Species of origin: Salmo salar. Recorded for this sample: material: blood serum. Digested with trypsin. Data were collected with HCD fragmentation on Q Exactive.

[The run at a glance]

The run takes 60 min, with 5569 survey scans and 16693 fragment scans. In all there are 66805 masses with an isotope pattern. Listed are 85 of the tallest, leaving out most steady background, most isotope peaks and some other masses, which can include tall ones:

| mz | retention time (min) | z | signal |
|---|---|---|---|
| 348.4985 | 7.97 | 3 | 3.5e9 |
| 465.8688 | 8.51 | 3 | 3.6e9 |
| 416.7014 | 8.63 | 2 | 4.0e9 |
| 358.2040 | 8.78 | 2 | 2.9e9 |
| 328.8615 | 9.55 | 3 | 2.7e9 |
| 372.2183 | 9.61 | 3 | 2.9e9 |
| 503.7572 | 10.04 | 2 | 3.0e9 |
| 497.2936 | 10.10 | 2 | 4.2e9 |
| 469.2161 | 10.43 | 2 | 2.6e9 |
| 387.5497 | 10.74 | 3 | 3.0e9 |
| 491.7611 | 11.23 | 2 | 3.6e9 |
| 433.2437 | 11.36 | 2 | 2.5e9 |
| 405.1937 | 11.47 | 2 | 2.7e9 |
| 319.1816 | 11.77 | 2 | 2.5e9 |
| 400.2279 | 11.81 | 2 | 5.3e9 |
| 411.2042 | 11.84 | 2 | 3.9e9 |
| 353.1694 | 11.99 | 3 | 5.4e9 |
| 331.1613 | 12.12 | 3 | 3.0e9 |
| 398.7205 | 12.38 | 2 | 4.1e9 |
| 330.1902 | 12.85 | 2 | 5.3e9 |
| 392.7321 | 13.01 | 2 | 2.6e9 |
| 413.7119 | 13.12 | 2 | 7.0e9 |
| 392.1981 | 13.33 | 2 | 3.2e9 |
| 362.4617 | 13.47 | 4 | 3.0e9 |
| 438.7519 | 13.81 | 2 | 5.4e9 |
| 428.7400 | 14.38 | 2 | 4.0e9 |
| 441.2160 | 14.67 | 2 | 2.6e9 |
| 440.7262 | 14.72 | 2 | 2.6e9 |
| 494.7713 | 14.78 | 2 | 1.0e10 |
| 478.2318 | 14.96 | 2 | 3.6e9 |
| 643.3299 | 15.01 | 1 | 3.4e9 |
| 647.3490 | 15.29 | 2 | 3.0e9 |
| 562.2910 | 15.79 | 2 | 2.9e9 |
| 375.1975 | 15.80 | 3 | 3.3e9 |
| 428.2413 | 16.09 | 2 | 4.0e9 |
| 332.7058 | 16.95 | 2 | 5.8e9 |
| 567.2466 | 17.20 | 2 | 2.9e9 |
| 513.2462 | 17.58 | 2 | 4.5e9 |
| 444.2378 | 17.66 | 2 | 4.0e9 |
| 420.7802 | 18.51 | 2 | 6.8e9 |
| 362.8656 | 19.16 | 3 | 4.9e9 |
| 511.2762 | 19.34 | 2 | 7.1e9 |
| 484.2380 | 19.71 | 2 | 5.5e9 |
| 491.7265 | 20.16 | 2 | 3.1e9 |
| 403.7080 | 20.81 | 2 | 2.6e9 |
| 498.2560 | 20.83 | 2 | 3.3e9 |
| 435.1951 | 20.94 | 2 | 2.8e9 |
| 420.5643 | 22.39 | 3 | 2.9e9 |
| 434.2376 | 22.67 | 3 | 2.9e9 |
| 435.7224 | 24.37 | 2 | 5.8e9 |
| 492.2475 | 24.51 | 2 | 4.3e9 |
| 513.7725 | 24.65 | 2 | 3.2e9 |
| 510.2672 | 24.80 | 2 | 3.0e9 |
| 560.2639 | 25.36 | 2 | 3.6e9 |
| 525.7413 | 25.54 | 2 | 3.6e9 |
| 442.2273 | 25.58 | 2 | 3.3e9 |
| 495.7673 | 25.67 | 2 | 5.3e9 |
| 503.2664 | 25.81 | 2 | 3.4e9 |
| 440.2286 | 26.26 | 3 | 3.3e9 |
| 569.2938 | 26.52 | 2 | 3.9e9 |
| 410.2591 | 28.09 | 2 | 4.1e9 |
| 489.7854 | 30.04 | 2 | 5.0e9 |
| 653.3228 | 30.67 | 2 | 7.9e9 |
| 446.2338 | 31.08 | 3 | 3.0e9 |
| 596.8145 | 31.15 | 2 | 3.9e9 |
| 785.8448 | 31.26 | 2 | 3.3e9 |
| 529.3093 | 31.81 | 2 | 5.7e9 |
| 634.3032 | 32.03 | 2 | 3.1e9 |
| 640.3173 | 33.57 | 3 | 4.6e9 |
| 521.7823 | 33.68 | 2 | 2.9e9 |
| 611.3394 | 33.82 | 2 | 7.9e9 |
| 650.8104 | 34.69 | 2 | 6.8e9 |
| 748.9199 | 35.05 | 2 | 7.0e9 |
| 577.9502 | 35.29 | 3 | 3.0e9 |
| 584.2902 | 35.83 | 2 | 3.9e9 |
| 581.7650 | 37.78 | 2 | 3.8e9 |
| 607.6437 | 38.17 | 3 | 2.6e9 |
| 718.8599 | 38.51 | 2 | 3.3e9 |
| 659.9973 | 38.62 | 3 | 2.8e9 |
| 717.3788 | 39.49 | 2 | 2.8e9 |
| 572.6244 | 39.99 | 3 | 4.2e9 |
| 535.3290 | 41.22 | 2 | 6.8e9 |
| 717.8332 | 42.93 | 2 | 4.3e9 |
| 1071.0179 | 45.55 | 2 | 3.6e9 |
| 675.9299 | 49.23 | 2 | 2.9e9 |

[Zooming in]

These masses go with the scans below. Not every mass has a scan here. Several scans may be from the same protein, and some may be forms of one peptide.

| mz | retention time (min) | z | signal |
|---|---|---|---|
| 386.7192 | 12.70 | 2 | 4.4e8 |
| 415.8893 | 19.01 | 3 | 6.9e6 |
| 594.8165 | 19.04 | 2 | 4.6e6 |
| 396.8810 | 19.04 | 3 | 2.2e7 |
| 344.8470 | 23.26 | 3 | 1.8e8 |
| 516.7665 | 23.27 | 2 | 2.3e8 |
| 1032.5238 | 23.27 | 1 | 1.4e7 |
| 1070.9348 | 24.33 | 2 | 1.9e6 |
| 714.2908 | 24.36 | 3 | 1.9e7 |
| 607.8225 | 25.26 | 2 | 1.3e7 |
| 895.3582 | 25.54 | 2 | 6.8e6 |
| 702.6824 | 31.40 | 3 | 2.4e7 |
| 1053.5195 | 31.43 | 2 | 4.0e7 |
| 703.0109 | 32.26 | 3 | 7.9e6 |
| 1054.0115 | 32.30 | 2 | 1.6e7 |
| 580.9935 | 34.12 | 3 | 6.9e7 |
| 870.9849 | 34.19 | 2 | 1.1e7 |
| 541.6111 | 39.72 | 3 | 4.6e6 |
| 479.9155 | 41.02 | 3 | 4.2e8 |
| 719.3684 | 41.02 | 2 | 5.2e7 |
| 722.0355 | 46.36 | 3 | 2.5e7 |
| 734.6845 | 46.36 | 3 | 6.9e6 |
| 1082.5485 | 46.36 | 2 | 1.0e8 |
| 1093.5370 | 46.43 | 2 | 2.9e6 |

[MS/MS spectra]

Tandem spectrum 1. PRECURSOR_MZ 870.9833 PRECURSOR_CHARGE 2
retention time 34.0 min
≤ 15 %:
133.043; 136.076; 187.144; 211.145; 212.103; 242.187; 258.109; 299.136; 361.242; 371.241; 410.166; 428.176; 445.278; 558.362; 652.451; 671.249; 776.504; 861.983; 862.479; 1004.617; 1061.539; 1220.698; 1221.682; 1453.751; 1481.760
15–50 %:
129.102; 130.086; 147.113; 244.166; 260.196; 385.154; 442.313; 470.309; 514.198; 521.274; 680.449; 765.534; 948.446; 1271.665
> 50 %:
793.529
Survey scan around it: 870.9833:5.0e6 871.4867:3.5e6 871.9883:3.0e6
Hits:
#1 RLTVPILPNSEC(cam)TLK [high]
Annotated peaks:
  147.113 y_1
  260.196 y_2
  361.242 y_3
  521.274 y_4
  948.446 y_8
  1061.539 y_9
  1271.665 y_11
  371.241 b_3
  470.309 b_4
  680.449 b_6
  793.529 b_7
  1004.617 b_9
  1220.698 b_11
  1481.760 b_13
  129.102 y_1-H2O
  130.086 y_1-NH3
  242.187 y_2-H2O
  1453.751 y_13-H2O
  776.504 b_7-NH3
  442.313 a_4
  652.451 a_6
  765.534 a_7
  861.983 p-H2O++
  862.479 p-NH3++
  211.145 internal-PI
  212.103 internal-PN
  299.136 internal-PNS
  428.176 internal-PNSE
  133.043 Imm-C(cam)

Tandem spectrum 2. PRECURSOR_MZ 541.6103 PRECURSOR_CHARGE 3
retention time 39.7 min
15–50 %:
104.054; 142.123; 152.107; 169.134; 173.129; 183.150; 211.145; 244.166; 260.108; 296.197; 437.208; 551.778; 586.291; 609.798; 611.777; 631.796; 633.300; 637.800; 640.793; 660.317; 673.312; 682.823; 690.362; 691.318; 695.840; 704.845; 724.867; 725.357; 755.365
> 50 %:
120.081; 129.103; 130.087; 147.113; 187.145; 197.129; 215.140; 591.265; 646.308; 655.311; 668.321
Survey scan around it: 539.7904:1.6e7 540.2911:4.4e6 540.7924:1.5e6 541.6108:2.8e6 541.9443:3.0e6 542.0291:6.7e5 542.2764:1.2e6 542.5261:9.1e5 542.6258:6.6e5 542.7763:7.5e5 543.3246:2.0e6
Hits:
#1 LTVPILPNSEC(cam)TLK plus a calcium ion in place of two protons (+37.947 Da), site not determined [low]
Annotated peaks:
  147.113 y_1
  655.311 y_11++
  437.208 y_11+++
  704.845 y_12++
  755.365 y_13++
  215.140 b_2
  129.103 y_1-H2O
  130.087 y_1-NH3
  646.308 y_11-H2O++
  695.840 y_12-H2O++
  197.129 b_2-H2O
  296.197 b_3-H2O
  187.145 a_2
  183.150 internal-PI-CO
  211.145 internal-PI

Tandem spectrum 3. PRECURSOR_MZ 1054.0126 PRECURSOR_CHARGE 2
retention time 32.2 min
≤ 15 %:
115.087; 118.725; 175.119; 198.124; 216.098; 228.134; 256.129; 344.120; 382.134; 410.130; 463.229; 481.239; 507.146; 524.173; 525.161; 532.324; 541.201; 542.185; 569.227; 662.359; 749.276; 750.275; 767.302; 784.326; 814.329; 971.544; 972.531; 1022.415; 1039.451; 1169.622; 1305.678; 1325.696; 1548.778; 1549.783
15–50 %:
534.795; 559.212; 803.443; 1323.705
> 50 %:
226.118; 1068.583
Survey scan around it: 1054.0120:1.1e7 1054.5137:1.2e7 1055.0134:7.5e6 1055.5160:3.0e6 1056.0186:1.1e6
Hits:
#1 TNGGN(deam)NPQPGTPPAPSSPFLR [low]
#2 TNGGNN(deam)PQPGTPPAPSSPFLR [very low]
#3 TN(deam)GGNNPQPGTPPAPSSPFLR [very low]
Annotated peaks, assuming the first:
  175.119 y_1
  532.324 y_4
  803.443 y_7
  971.544 y_9
  1068.583 y_10
  534.795 y_10++
  1169.622 y_11
  1323.705 y_13
  662.359 y_13++
  216.098 b_2
  559.212 b_6
  784.326 b_8
  1039.451 b_11
  541.201 b_6-H2O
  542.185 b_6-NH3
  767.302 b_8-NH3
  1022.415 b_11-NH3
  198.124 internal-PQ-CO
  226.118 internal-PQ
  256.129 internal-PGT
  344.120 internal-NGGN(deam)
  481.239 internal-PQPGT

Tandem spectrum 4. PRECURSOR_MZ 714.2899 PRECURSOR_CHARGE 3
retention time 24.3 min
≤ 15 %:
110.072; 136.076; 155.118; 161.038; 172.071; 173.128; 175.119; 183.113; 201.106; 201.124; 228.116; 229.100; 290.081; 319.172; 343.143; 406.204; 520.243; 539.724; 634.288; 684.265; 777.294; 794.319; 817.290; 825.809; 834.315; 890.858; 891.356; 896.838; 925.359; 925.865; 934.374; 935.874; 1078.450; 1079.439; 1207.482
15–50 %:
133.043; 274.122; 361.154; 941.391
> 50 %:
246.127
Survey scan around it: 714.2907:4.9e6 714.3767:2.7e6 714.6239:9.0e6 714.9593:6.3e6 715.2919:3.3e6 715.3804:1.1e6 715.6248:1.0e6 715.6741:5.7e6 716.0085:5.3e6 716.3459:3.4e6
Hits:
#1 C(cam)LSLNGEC(cam)EHFC(cam)NNSGSR [high]
Annotated peaks:
  175.119 y_1
  319.172 y_3
  406.204 y_4
  520.243 y_5
  634.288 y_6
  794.319 y_7
  941.391 y_8
  1078.450 y_9
  539.724 y_9++
  1207.482 y_10
  684.265 y_11++
  777.294 y_13++
  834.315 y_14++
  890.858 y_15++
  274.122 b_2
  361.154 b_3
  934.374 b_8
  825.809 y_14-NH3++
  925.359 y_16-H2O++
  925.865 y_16-NH3++
  343.143 b_3-H2O
  133.043 a_1
  246.127 a_2
  172.071 internal-NG
  173.128 internal-LS-CO
  183.113 internal-LS-H2O
  201.124 internal-LS
  290.081 internal-EC(cam)
  110.072 Imm-H
  891.356 y_15++ 13C

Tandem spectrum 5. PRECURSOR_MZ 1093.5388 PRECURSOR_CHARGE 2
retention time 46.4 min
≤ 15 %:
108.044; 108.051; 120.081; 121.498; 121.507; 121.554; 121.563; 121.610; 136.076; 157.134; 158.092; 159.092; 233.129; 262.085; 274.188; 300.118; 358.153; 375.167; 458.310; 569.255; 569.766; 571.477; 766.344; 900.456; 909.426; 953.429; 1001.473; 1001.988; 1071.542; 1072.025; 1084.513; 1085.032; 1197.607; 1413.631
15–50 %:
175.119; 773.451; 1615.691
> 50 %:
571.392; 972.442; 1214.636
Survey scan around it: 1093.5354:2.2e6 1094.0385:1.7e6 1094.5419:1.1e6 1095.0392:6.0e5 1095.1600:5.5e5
Hits:
#1 AIPYNLYDPATGDSDIALVR plus a sodium ion in place of a proton (+21.982 Da), site not determined [low]
Annotated peaks:
  175.119 y_1
  274.188 y_2
  458.310 y_4
  571.392 y_5
  773.451 y_7
  1214.636 y_12
  1001.473 y_18++
  972.442 b_8
  1413.631 b_13
  1615.691 b_15
  158.092 y_1-NH3
  1197.607 y_12-NH3
  157.134 a_2
  1085.032 p-NH3++
  375.167 internal-PYN
  136.076 Imm-Y

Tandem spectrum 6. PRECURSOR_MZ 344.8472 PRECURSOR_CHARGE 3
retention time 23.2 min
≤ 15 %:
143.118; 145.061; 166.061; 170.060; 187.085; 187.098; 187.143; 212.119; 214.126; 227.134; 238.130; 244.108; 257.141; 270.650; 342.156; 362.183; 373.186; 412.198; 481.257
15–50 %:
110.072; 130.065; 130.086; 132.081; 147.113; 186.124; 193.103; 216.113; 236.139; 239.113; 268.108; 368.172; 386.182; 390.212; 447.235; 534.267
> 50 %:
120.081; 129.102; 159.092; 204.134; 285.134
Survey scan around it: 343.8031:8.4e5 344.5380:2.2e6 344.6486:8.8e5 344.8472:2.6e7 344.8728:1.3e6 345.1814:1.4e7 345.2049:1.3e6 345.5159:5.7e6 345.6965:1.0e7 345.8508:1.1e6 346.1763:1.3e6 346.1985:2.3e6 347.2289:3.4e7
Hits:
#1 FHTLSGWGK [high]
Annotated peaks:
  147.113 y_1
  204.134 y_2
  390.212 y_3
  447.235 y_4
  534.267 y_5
  285.134 b_2
  386.182 b_3
  129.102 y_1-H2O
  130.086 y_1-NH3
  186.124 y_2-H2O
  373.186 y_3-NH3
  187.098 y_3-NH3++
  368.172 b_3-H2O
  481.257 b_4-H2O
  257.141 a_2
  145.061 internal-SG
  216.113 internal-GW-CO
  239.113 internal-HT
  244.108 internal-GW
  110.072 Imm-H
  120.081 Imm-F
  159.092 Imm-W

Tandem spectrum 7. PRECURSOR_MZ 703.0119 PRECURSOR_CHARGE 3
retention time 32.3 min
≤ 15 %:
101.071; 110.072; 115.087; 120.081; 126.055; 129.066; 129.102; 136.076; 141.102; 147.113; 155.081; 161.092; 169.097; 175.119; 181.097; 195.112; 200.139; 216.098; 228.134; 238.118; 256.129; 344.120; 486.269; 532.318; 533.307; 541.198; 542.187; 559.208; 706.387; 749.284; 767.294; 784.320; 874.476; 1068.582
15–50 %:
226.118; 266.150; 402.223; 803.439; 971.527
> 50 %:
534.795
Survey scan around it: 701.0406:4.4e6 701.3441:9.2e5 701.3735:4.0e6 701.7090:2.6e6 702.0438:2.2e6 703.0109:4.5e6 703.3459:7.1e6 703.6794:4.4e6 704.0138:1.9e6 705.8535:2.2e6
Hits:
#1 TNGGNN(deam)PQPGTPPAPSSPFLR [low]
#2 TNGGN(deam)NPQPGTPPAPSSPFLR [very low]
#3 TN(deam)GGNNPQPGTPPAPSSPFLR [very low]
Annotated peaks, assuming the first:
  175.119 y_1
  532.318 y_4
  706.387 y_6
  803.439 y_7
  402.223 y_7++
  874.476 y_8
  971.527 y_9
  486.269 y_9++
  1068.582 y_10
  534.795 y_10++
  216.098 b_2
  559.208 b_6
  784.320 b_8
  541.198 b_6-H2O
  542.187 b_6-NH3
  767.294 b_8-NH3
  141.102 internal-PA-CO
  155.081 internal-PG
  169.097 internal-PA
  195.112 internal-PP
  226.118 internal-PQ
  238.118 internal-PGT-H2O
  256.129 internal-PGT
  266.150 internal-PPA
  344.120 internal-GGNN(deam)
  101.071 Imm-Q
  120.081 Imm-F

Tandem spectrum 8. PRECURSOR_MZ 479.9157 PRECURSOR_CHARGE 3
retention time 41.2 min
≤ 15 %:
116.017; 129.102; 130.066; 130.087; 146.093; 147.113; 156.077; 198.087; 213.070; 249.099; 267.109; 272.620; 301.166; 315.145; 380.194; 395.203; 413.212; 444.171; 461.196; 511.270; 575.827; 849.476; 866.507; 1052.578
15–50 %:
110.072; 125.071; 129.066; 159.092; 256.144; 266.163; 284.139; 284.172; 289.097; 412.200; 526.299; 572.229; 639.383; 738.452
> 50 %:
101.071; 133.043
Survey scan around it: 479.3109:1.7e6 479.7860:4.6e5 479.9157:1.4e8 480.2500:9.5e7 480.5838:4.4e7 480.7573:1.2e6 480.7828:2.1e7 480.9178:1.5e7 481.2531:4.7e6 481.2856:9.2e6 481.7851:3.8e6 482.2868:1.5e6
Hits:
#1 GAC(cam)PWQVLLEHK [high]
Annotated peaks:
  147.113 y_1
  284.172 y_2
  413.212 y_3
  526.299 y_4
  639.383 y_5
  738.452 y_6
  866.507 y_7
  129.066 b_2
  289.097 b_3
  572.229 b_5
  129.102 y_1-H2O
  130.087 y_1-NH3
  266.163 y_2-H2O
  395.203 y_3-H2O
  849.476 y_7-NH3
  101.071 a_2
  249.099 internal-EH-H2O
  256.144 internal-PW-CO
  267.109 internal-EH
  284.139 internal-PW
  315.145 internal-WQ
  380.194 internal-LEH
  412.200 internal-PWQ
  444.171 internal-C(cam)PW
  511.270 internal-PWQV
  110.072 Imm-H
  133.043 Imm-C(cam)
  159.092 Imm-W

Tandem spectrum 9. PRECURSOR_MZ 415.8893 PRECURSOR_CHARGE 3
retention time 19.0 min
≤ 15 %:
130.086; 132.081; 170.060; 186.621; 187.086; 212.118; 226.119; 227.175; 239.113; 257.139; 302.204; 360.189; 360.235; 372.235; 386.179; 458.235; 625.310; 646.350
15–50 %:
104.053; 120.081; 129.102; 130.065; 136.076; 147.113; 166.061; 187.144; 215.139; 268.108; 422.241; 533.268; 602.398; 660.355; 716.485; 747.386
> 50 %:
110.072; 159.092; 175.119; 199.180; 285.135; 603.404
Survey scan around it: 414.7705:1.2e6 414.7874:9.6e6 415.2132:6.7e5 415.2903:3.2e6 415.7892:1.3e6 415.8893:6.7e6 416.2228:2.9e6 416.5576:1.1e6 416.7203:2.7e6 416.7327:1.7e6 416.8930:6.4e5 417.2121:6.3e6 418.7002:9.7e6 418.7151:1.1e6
Relative to scan 6, this peptide measures about 213.13 Da heavier. Shared peaks include that scan's b_2 and b_3. Shifted by that mass: that scan's y_1 to 360.235 (y_2 here), y_4 to 660.355 (y_5 here), y_5 to 747.386 (y_6 here).
Hits:
#1 FHTLSGWGK(cam)R [medium]
Annotated peaks:
  175.119 y_1
  360.235 y_2
  660.355 y_5
  747.386 y_6
  285.135 b_2
  386.179 b_3
  625.310 b_6-H2O
  257.139 a_2
  110.072 Imm-H
  120.081 Imm-F
  159.092 Imm-W

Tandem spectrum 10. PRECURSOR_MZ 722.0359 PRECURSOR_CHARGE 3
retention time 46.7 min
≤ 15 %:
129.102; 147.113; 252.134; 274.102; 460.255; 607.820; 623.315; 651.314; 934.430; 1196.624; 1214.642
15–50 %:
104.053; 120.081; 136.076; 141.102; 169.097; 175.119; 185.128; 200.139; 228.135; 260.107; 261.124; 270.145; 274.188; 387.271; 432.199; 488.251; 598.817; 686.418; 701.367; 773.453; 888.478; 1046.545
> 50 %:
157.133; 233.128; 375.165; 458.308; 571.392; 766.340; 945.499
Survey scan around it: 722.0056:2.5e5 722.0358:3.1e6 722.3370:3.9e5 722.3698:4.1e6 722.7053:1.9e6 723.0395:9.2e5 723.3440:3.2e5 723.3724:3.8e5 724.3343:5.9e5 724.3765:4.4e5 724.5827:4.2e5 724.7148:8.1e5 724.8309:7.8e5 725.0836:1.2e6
Hits:
#1 AIPYNLYDPATGDSDIALVR [high]
Annotated peaks:
  175.119 y_1
  274.188 y_2
  387.271 y_3
  458.308 y_4
  571.392 y_5
  686.418 y_6
  773.453 y_7
  888.478 y_8
  945.499 y_9
  1046.545 y_10
  1214.642 y_12
  607.820 y_12++
  185.128 b_2
  1196.624 y_12-H2O
  598.817 y_12-H2O++
  157.133 a_2
  141.102 internal-PA-CO
  169.097 internal-PA
  200.139 internal-NL-CO
  228.135 internal-NL
  233.128 internal-PY-CO
  252.134 internal-PAT-H2O
  261.124 internal-PY
  270.145 internal-PAT
  274.102 internal-TGD
  375.165 internal-PYN
  488.251 internal-IPYN
  651.314 internal-PYNLY
  766.340 internal-PYNLYD
  136.076 Imm-Y

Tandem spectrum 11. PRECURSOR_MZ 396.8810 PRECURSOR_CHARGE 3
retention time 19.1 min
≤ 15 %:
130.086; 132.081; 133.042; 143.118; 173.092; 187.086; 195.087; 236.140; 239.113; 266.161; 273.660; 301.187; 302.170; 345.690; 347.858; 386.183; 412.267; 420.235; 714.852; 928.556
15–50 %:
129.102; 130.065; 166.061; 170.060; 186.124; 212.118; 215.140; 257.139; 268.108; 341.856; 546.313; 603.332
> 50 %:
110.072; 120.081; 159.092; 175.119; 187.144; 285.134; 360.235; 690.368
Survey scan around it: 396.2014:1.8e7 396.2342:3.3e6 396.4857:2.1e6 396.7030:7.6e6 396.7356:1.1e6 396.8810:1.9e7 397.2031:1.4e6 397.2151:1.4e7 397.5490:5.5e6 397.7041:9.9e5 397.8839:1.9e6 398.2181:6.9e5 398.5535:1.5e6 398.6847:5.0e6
Compared with scan 6, this peptide measures about 156.10 Da heavier. Recurring here: scan 6's b_2 and b_3. Shifted by that mass: scan 6's y_2 to 360.235 (y_3 here), y_3 to 546.313 (y_4 here), y_4 to 603.332 (y_5 here), y_5 to 690.368 (y_6 here).
Hits:
#1 FHTLSGWGKR [high]
Annotated peaks:
  175.119 y_1
  360.235 y_3
  546.313 y_4
  273.660 y_4++
  603.332 y_5
  302.170 y_5++
  690.368 y_6
  345.690 y_6++
  347.858 y_9+++
  285.134 b_2
  386.183 b_3
  257.139 a_2
  186.124 internal-GK
  187.144 internal-TL-CO
  215.140 internal-TL
  239.113 internal-HT
  110.072 Imm-H
  120.081 Imm-F
  159.092 Imm-W

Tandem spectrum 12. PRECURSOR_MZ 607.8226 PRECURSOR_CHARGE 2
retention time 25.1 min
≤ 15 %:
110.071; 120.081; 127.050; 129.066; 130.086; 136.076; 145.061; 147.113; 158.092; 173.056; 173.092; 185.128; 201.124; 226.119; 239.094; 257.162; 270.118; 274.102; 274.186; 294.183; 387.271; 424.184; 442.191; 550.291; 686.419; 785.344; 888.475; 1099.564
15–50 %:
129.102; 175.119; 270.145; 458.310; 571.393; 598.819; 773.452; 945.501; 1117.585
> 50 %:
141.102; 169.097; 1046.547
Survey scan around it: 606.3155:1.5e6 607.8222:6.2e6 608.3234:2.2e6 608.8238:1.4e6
Against scan 10, the neutral mass is about 949.46 Da lighter. The peaks in common include scan 10's y_3, y_4, y_5, y_6, y_7, y_8, y_9 and y_10.
Hits:
#1 PATGDSDIALVR [high]
Annotated peaks:
  175.119 y_1
  274.186 y_2
  387.271 y_3
  458.310 y_4
  571.393 y_5
  686.419 y_6
  773.452 y_7
  888.475 y_8
  945.501 y_9
  1046.547 y_10
  1117.585 y_11
  169.097 b_2
  270.145 b_3
  442.191 b_5
  158.092 y_1-NH3
  257.162 y_2-NH3
  1099.564 y_11-H2O
  550.291 y_11-H2O++
  424.184 b_5-H2O
  141.102 a_2
  598.819 p-H2O++
  145.061 internal-GD-CO
  173.056 internal-GD
  173.092 internal-AT
  185.128 internal-IA
  274.102 internal-TGD

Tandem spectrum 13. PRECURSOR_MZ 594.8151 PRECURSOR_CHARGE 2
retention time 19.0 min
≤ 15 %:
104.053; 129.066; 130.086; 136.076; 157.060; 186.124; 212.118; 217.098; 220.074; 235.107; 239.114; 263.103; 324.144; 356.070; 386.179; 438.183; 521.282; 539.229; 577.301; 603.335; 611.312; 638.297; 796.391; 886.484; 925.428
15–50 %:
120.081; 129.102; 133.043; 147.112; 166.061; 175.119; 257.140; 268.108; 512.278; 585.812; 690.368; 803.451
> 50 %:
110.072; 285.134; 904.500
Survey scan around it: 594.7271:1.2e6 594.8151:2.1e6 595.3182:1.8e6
Same neutral mass as scan 11, in a different charge state and at about the same time. The peaks in common include scan 11's b_2, b_3, y_1, y_5 and y_6.
Hits:
#1 FHTLSGWGKR [high]
Annotated peaks:
  175.119 y_1
  603.335 y_5
  690.368 y_6
  803.451 y_7
  904.500 y_8
  521.282 y_9++
  285.134 b_2
  386.179 b_3
  886.484 y_8-H2O
  512.278 y_9-H2O++
  257.140 a_2
  585.812 p-H2O++
  186.124 internal-GK
  239.114 internal-HT
  110.072 Imm-H
  120.081 Imm-F

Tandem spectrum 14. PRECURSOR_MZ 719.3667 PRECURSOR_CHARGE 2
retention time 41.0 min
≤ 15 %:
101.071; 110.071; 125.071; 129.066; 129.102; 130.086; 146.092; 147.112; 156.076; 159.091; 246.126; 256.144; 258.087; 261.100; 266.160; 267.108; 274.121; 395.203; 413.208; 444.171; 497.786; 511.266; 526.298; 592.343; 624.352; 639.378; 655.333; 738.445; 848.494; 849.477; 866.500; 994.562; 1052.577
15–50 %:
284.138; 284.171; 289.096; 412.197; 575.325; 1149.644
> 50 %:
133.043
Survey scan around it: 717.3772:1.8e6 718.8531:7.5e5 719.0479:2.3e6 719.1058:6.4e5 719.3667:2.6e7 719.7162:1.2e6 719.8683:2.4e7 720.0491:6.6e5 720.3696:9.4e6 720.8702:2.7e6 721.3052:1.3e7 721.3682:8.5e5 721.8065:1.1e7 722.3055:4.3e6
Same neutral mass as scan 8, at another charge and at about the same time. Shared peaks include that scan's b_3, y_1, y_2, y_3, y_4, y_5, y_6 and y_7.
Hits:
#1 GAC(cam)PWQVLLEHK [high]
Annotated peaks:
  147.112 y_1
  284.171 y_2
  413.208 y_3
  526.298 y_4
  639.378 y_5
  738.445 y_6
  866.500 y_7
  1052.577 y_8
  1149.644 y_9
  575.325 y_9++
  655.333 y_10++
  129.066 b_2
  289.096 b_3
  129.102 y_1-H2O
  130.086 y_1-NH3
  266.160 y_2-H2O
  395.203 y_3-H2O
  848.494 y_7-H2O
  849.477 y_7-NH3
  101.071 a_2
  261.100 a_3
  256.144 internal-PW-CO
  267.108 internal-EH
  284.138 internal-PW
  412.197 internal-PWQ
  444.171 internal-C(cam)PW
  511.266 internal-PWQV
  624.352 internal-PWQVL
  110.071 Imm-H
  133.043 Imm-C(cam)
  159.091 Imm-W

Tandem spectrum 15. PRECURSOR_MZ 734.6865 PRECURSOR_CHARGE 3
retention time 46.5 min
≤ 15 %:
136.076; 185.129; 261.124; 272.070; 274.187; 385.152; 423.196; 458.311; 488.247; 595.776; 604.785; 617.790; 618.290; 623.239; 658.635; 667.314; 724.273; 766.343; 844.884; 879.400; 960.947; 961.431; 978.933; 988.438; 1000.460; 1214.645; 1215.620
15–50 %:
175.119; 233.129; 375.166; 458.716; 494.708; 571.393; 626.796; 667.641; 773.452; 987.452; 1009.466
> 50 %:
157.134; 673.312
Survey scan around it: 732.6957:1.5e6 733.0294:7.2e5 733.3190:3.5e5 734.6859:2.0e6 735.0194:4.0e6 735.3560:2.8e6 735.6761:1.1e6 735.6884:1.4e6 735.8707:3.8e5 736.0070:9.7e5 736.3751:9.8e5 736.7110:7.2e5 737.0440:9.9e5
Hits:
#1 AIPYNLYDPATGDSDIALVR plus a potassium ion in place of a proton (+37.956 Da), site not determined [low]
Annotated peaks:
  175.119 y_1
  274.187 y_2
  458.311 y_4
  571.393 y_5
  773.452 y_7
  1214.645 y_12
  879.400 y_16++
  960.947 y_17++
  1009.466 y_18++
  673.312 y_18+++
  185.129 b_2
  1000.460 y_18-H2O++
  157.134 a_2
  233.129 internal-PY-CO
  261.124 internal-PY
  375.166 internal-PYN
  488.247 internal-IPYN
  136.076 Imm-Y

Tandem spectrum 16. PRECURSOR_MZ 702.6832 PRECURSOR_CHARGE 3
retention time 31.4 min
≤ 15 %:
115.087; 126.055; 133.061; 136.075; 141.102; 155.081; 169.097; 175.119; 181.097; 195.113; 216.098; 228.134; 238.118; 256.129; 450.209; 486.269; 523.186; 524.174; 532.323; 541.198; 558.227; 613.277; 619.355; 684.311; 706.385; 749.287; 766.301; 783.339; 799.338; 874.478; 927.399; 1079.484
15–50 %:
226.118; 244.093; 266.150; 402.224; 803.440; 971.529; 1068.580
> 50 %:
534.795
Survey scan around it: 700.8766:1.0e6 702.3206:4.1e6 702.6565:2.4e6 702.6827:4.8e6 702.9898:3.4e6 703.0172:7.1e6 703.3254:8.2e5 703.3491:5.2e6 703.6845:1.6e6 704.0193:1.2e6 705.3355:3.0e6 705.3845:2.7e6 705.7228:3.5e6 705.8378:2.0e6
Hits:
#1 TNGGNNPQPGTPPAPSSPFLR [high]
Annotated peaks:
  175.119 y_1
  532.323 y_4
  619.355 y_5
  706.385 y_6
  803.440 y_7
  402.224 y_7++
  874.478 y_8
  971.529 y_9
  486.269 y_9++
  1068.580 y_10
  534.795 y_10++
  216.098 b_2
  558.227 b_6
  783.339 b_8
  541.198 b_6-NH3
  141.102 internal-PA-CO
  155.081 internal-PG
  169.097 internal-PA
  195.113 internal-PP
  226.118 internal-PQ
  238.118 internal-PGT-H2O
  256.129 internal-PGT
  266.150 internal-PPA
Probable second peptide in the scan: DQVNSHPVMAVQDAYGSMR (3+, m/z 702.32): b_2 244.093, y_4 450.209, y_5 613.277, y_6 684.311, y_7 799.338, y_8 927.399

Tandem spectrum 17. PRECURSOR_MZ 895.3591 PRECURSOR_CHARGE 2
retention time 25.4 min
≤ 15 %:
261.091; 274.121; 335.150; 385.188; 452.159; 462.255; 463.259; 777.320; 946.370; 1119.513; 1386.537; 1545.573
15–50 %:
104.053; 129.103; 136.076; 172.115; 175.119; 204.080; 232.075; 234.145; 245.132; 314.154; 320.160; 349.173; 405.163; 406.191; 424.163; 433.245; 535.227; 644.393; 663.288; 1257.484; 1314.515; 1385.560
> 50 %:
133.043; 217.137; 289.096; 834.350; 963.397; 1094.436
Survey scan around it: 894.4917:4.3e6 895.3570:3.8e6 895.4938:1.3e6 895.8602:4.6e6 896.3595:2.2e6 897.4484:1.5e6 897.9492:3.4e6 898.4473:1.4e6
Hits:
#1 MLC(cam)AGYMEGNQEAC(cam)R [high]
Annotated peaks:
  175.119 y_1
  335.150 y_2
  406.191 y_3
  535.227 y_4
  663.288 y_5
  777.320 y_6
  834.350 y_7
  963.397 y_8
  1094.436 y_9
  1257.484 y_10
  1314.515 y_11
  1385.560 y_12
  1545.573 y_13
  245.132 b_2
  405.163 b_3
  946.370 y_8-NH3
  217.137 a_2
  204.080 internal-C(cam)A-CO
  232.075 internal-C(cam)A
  261.091 internal-ME
  274.121 internal-LC(cam)
  289.096 internal-C(cam)AG
  452.159 internal-C(cam)AGY
  104.053 Imm-M
  133.043 Imm-C(cam)
  136.076 Imm-Y

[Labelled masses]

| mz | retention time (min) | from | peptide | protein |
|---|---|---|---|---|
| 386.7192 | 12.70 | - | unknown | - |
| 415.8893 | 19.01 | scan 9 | FHTLSGWGK(cam)R (uncertain) | f7i, if the peptide is right |
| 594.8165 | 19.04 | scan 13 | FHTLSGWGKR | f7i |
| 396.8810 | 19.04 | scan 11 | FHTLSGWGKR | f7i |
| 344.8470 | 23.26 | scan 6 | FHTLSGWGK | f7i |
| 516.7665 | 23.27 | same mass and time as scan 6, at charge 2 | FHTLSGWGK | f7i |
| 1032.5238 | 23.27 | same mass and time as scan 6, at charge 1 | FHTLSGWGK | f7i |
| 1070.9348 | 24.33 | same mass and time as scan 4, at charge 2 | C(cam)LSLNGEC(cam)EHFC(cam)NNSGSR | f7i |
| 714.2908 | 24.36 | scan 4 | C(cam)LSLNGEC(cam)EHFC(cam)NNSGSR | f7i |
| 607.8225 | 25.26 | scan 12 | PATGDSDIALVR | f7i |
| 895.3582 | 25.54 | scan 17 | MLC(cam)AGYMEGNQEAC(cam)R | f7i |
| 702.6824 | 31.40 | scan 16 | TNGGNNPQPGTPPAPSSPFLR | f7i |
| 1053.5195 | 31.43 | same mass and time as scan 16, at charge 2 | TNGGNNPQPGTPPAPSSPFLR | f7i |
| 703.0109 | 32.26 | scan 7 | TNGGNN(deam)PQPGTPPAPSSPFLR (site uncertain) | f7i |
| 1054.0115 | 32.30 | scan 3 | TNGGN(deam)NPQPGTPPAPSSPFLR (site uncertain) | f7i |
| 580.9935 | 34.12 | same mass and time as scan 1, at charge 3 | RLTVPILPNSEC(cam)TLK | f7i |
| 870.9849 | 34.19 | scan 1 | RLTVPILPNSEC(cam)TLK | f7i |
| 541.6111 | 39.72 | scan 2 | LTVPILPNSEC(cam)TLK + a calcium ion in place of two protons (+37.947 Da) (site open) (only a guess) | f7i, if the peptide is right |
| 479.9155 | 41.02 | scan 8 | GAC(cam)PWQVLLEHK | f7i |
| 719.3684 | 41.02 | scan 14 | GAC(cam)PWQVLLEHK | f7i |
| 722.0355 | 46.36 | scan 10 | AIPYNLYDPATGDSDIALVR | f7i |
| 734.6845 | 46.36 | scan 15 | AIPYNLYDPATGDSDIALVR, carrying a potassium ion in place of a proton (+37.956 Da) at an undetermined site (only a guess) | f7i, if the peptide is right |
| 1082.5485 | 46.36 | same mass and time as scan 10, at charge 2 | AIPYNLYDPATGDSDIALVR | f7i |
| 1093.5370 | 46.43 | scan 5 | AIPYNLYDPATGDSDIALVR, carrying a sodium ion in place of a proton (+21.982 Da) at an undetermined site (only a guess) | f7i, if the peptide is right |

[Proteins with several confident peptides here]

- Scans 1, 3, 4, 6, 7, 8, 10, 11, 12, 13, 14, 16 and 17: 9 peptides of Coagulation factor VIIi (f7i, A0ABM3D8P3). These scans cover residues 128-145, 197-208, 262-281, 312-357 and 366-380 of its 480 residues. Scans 2, 5, 9 and 15 may belong here too.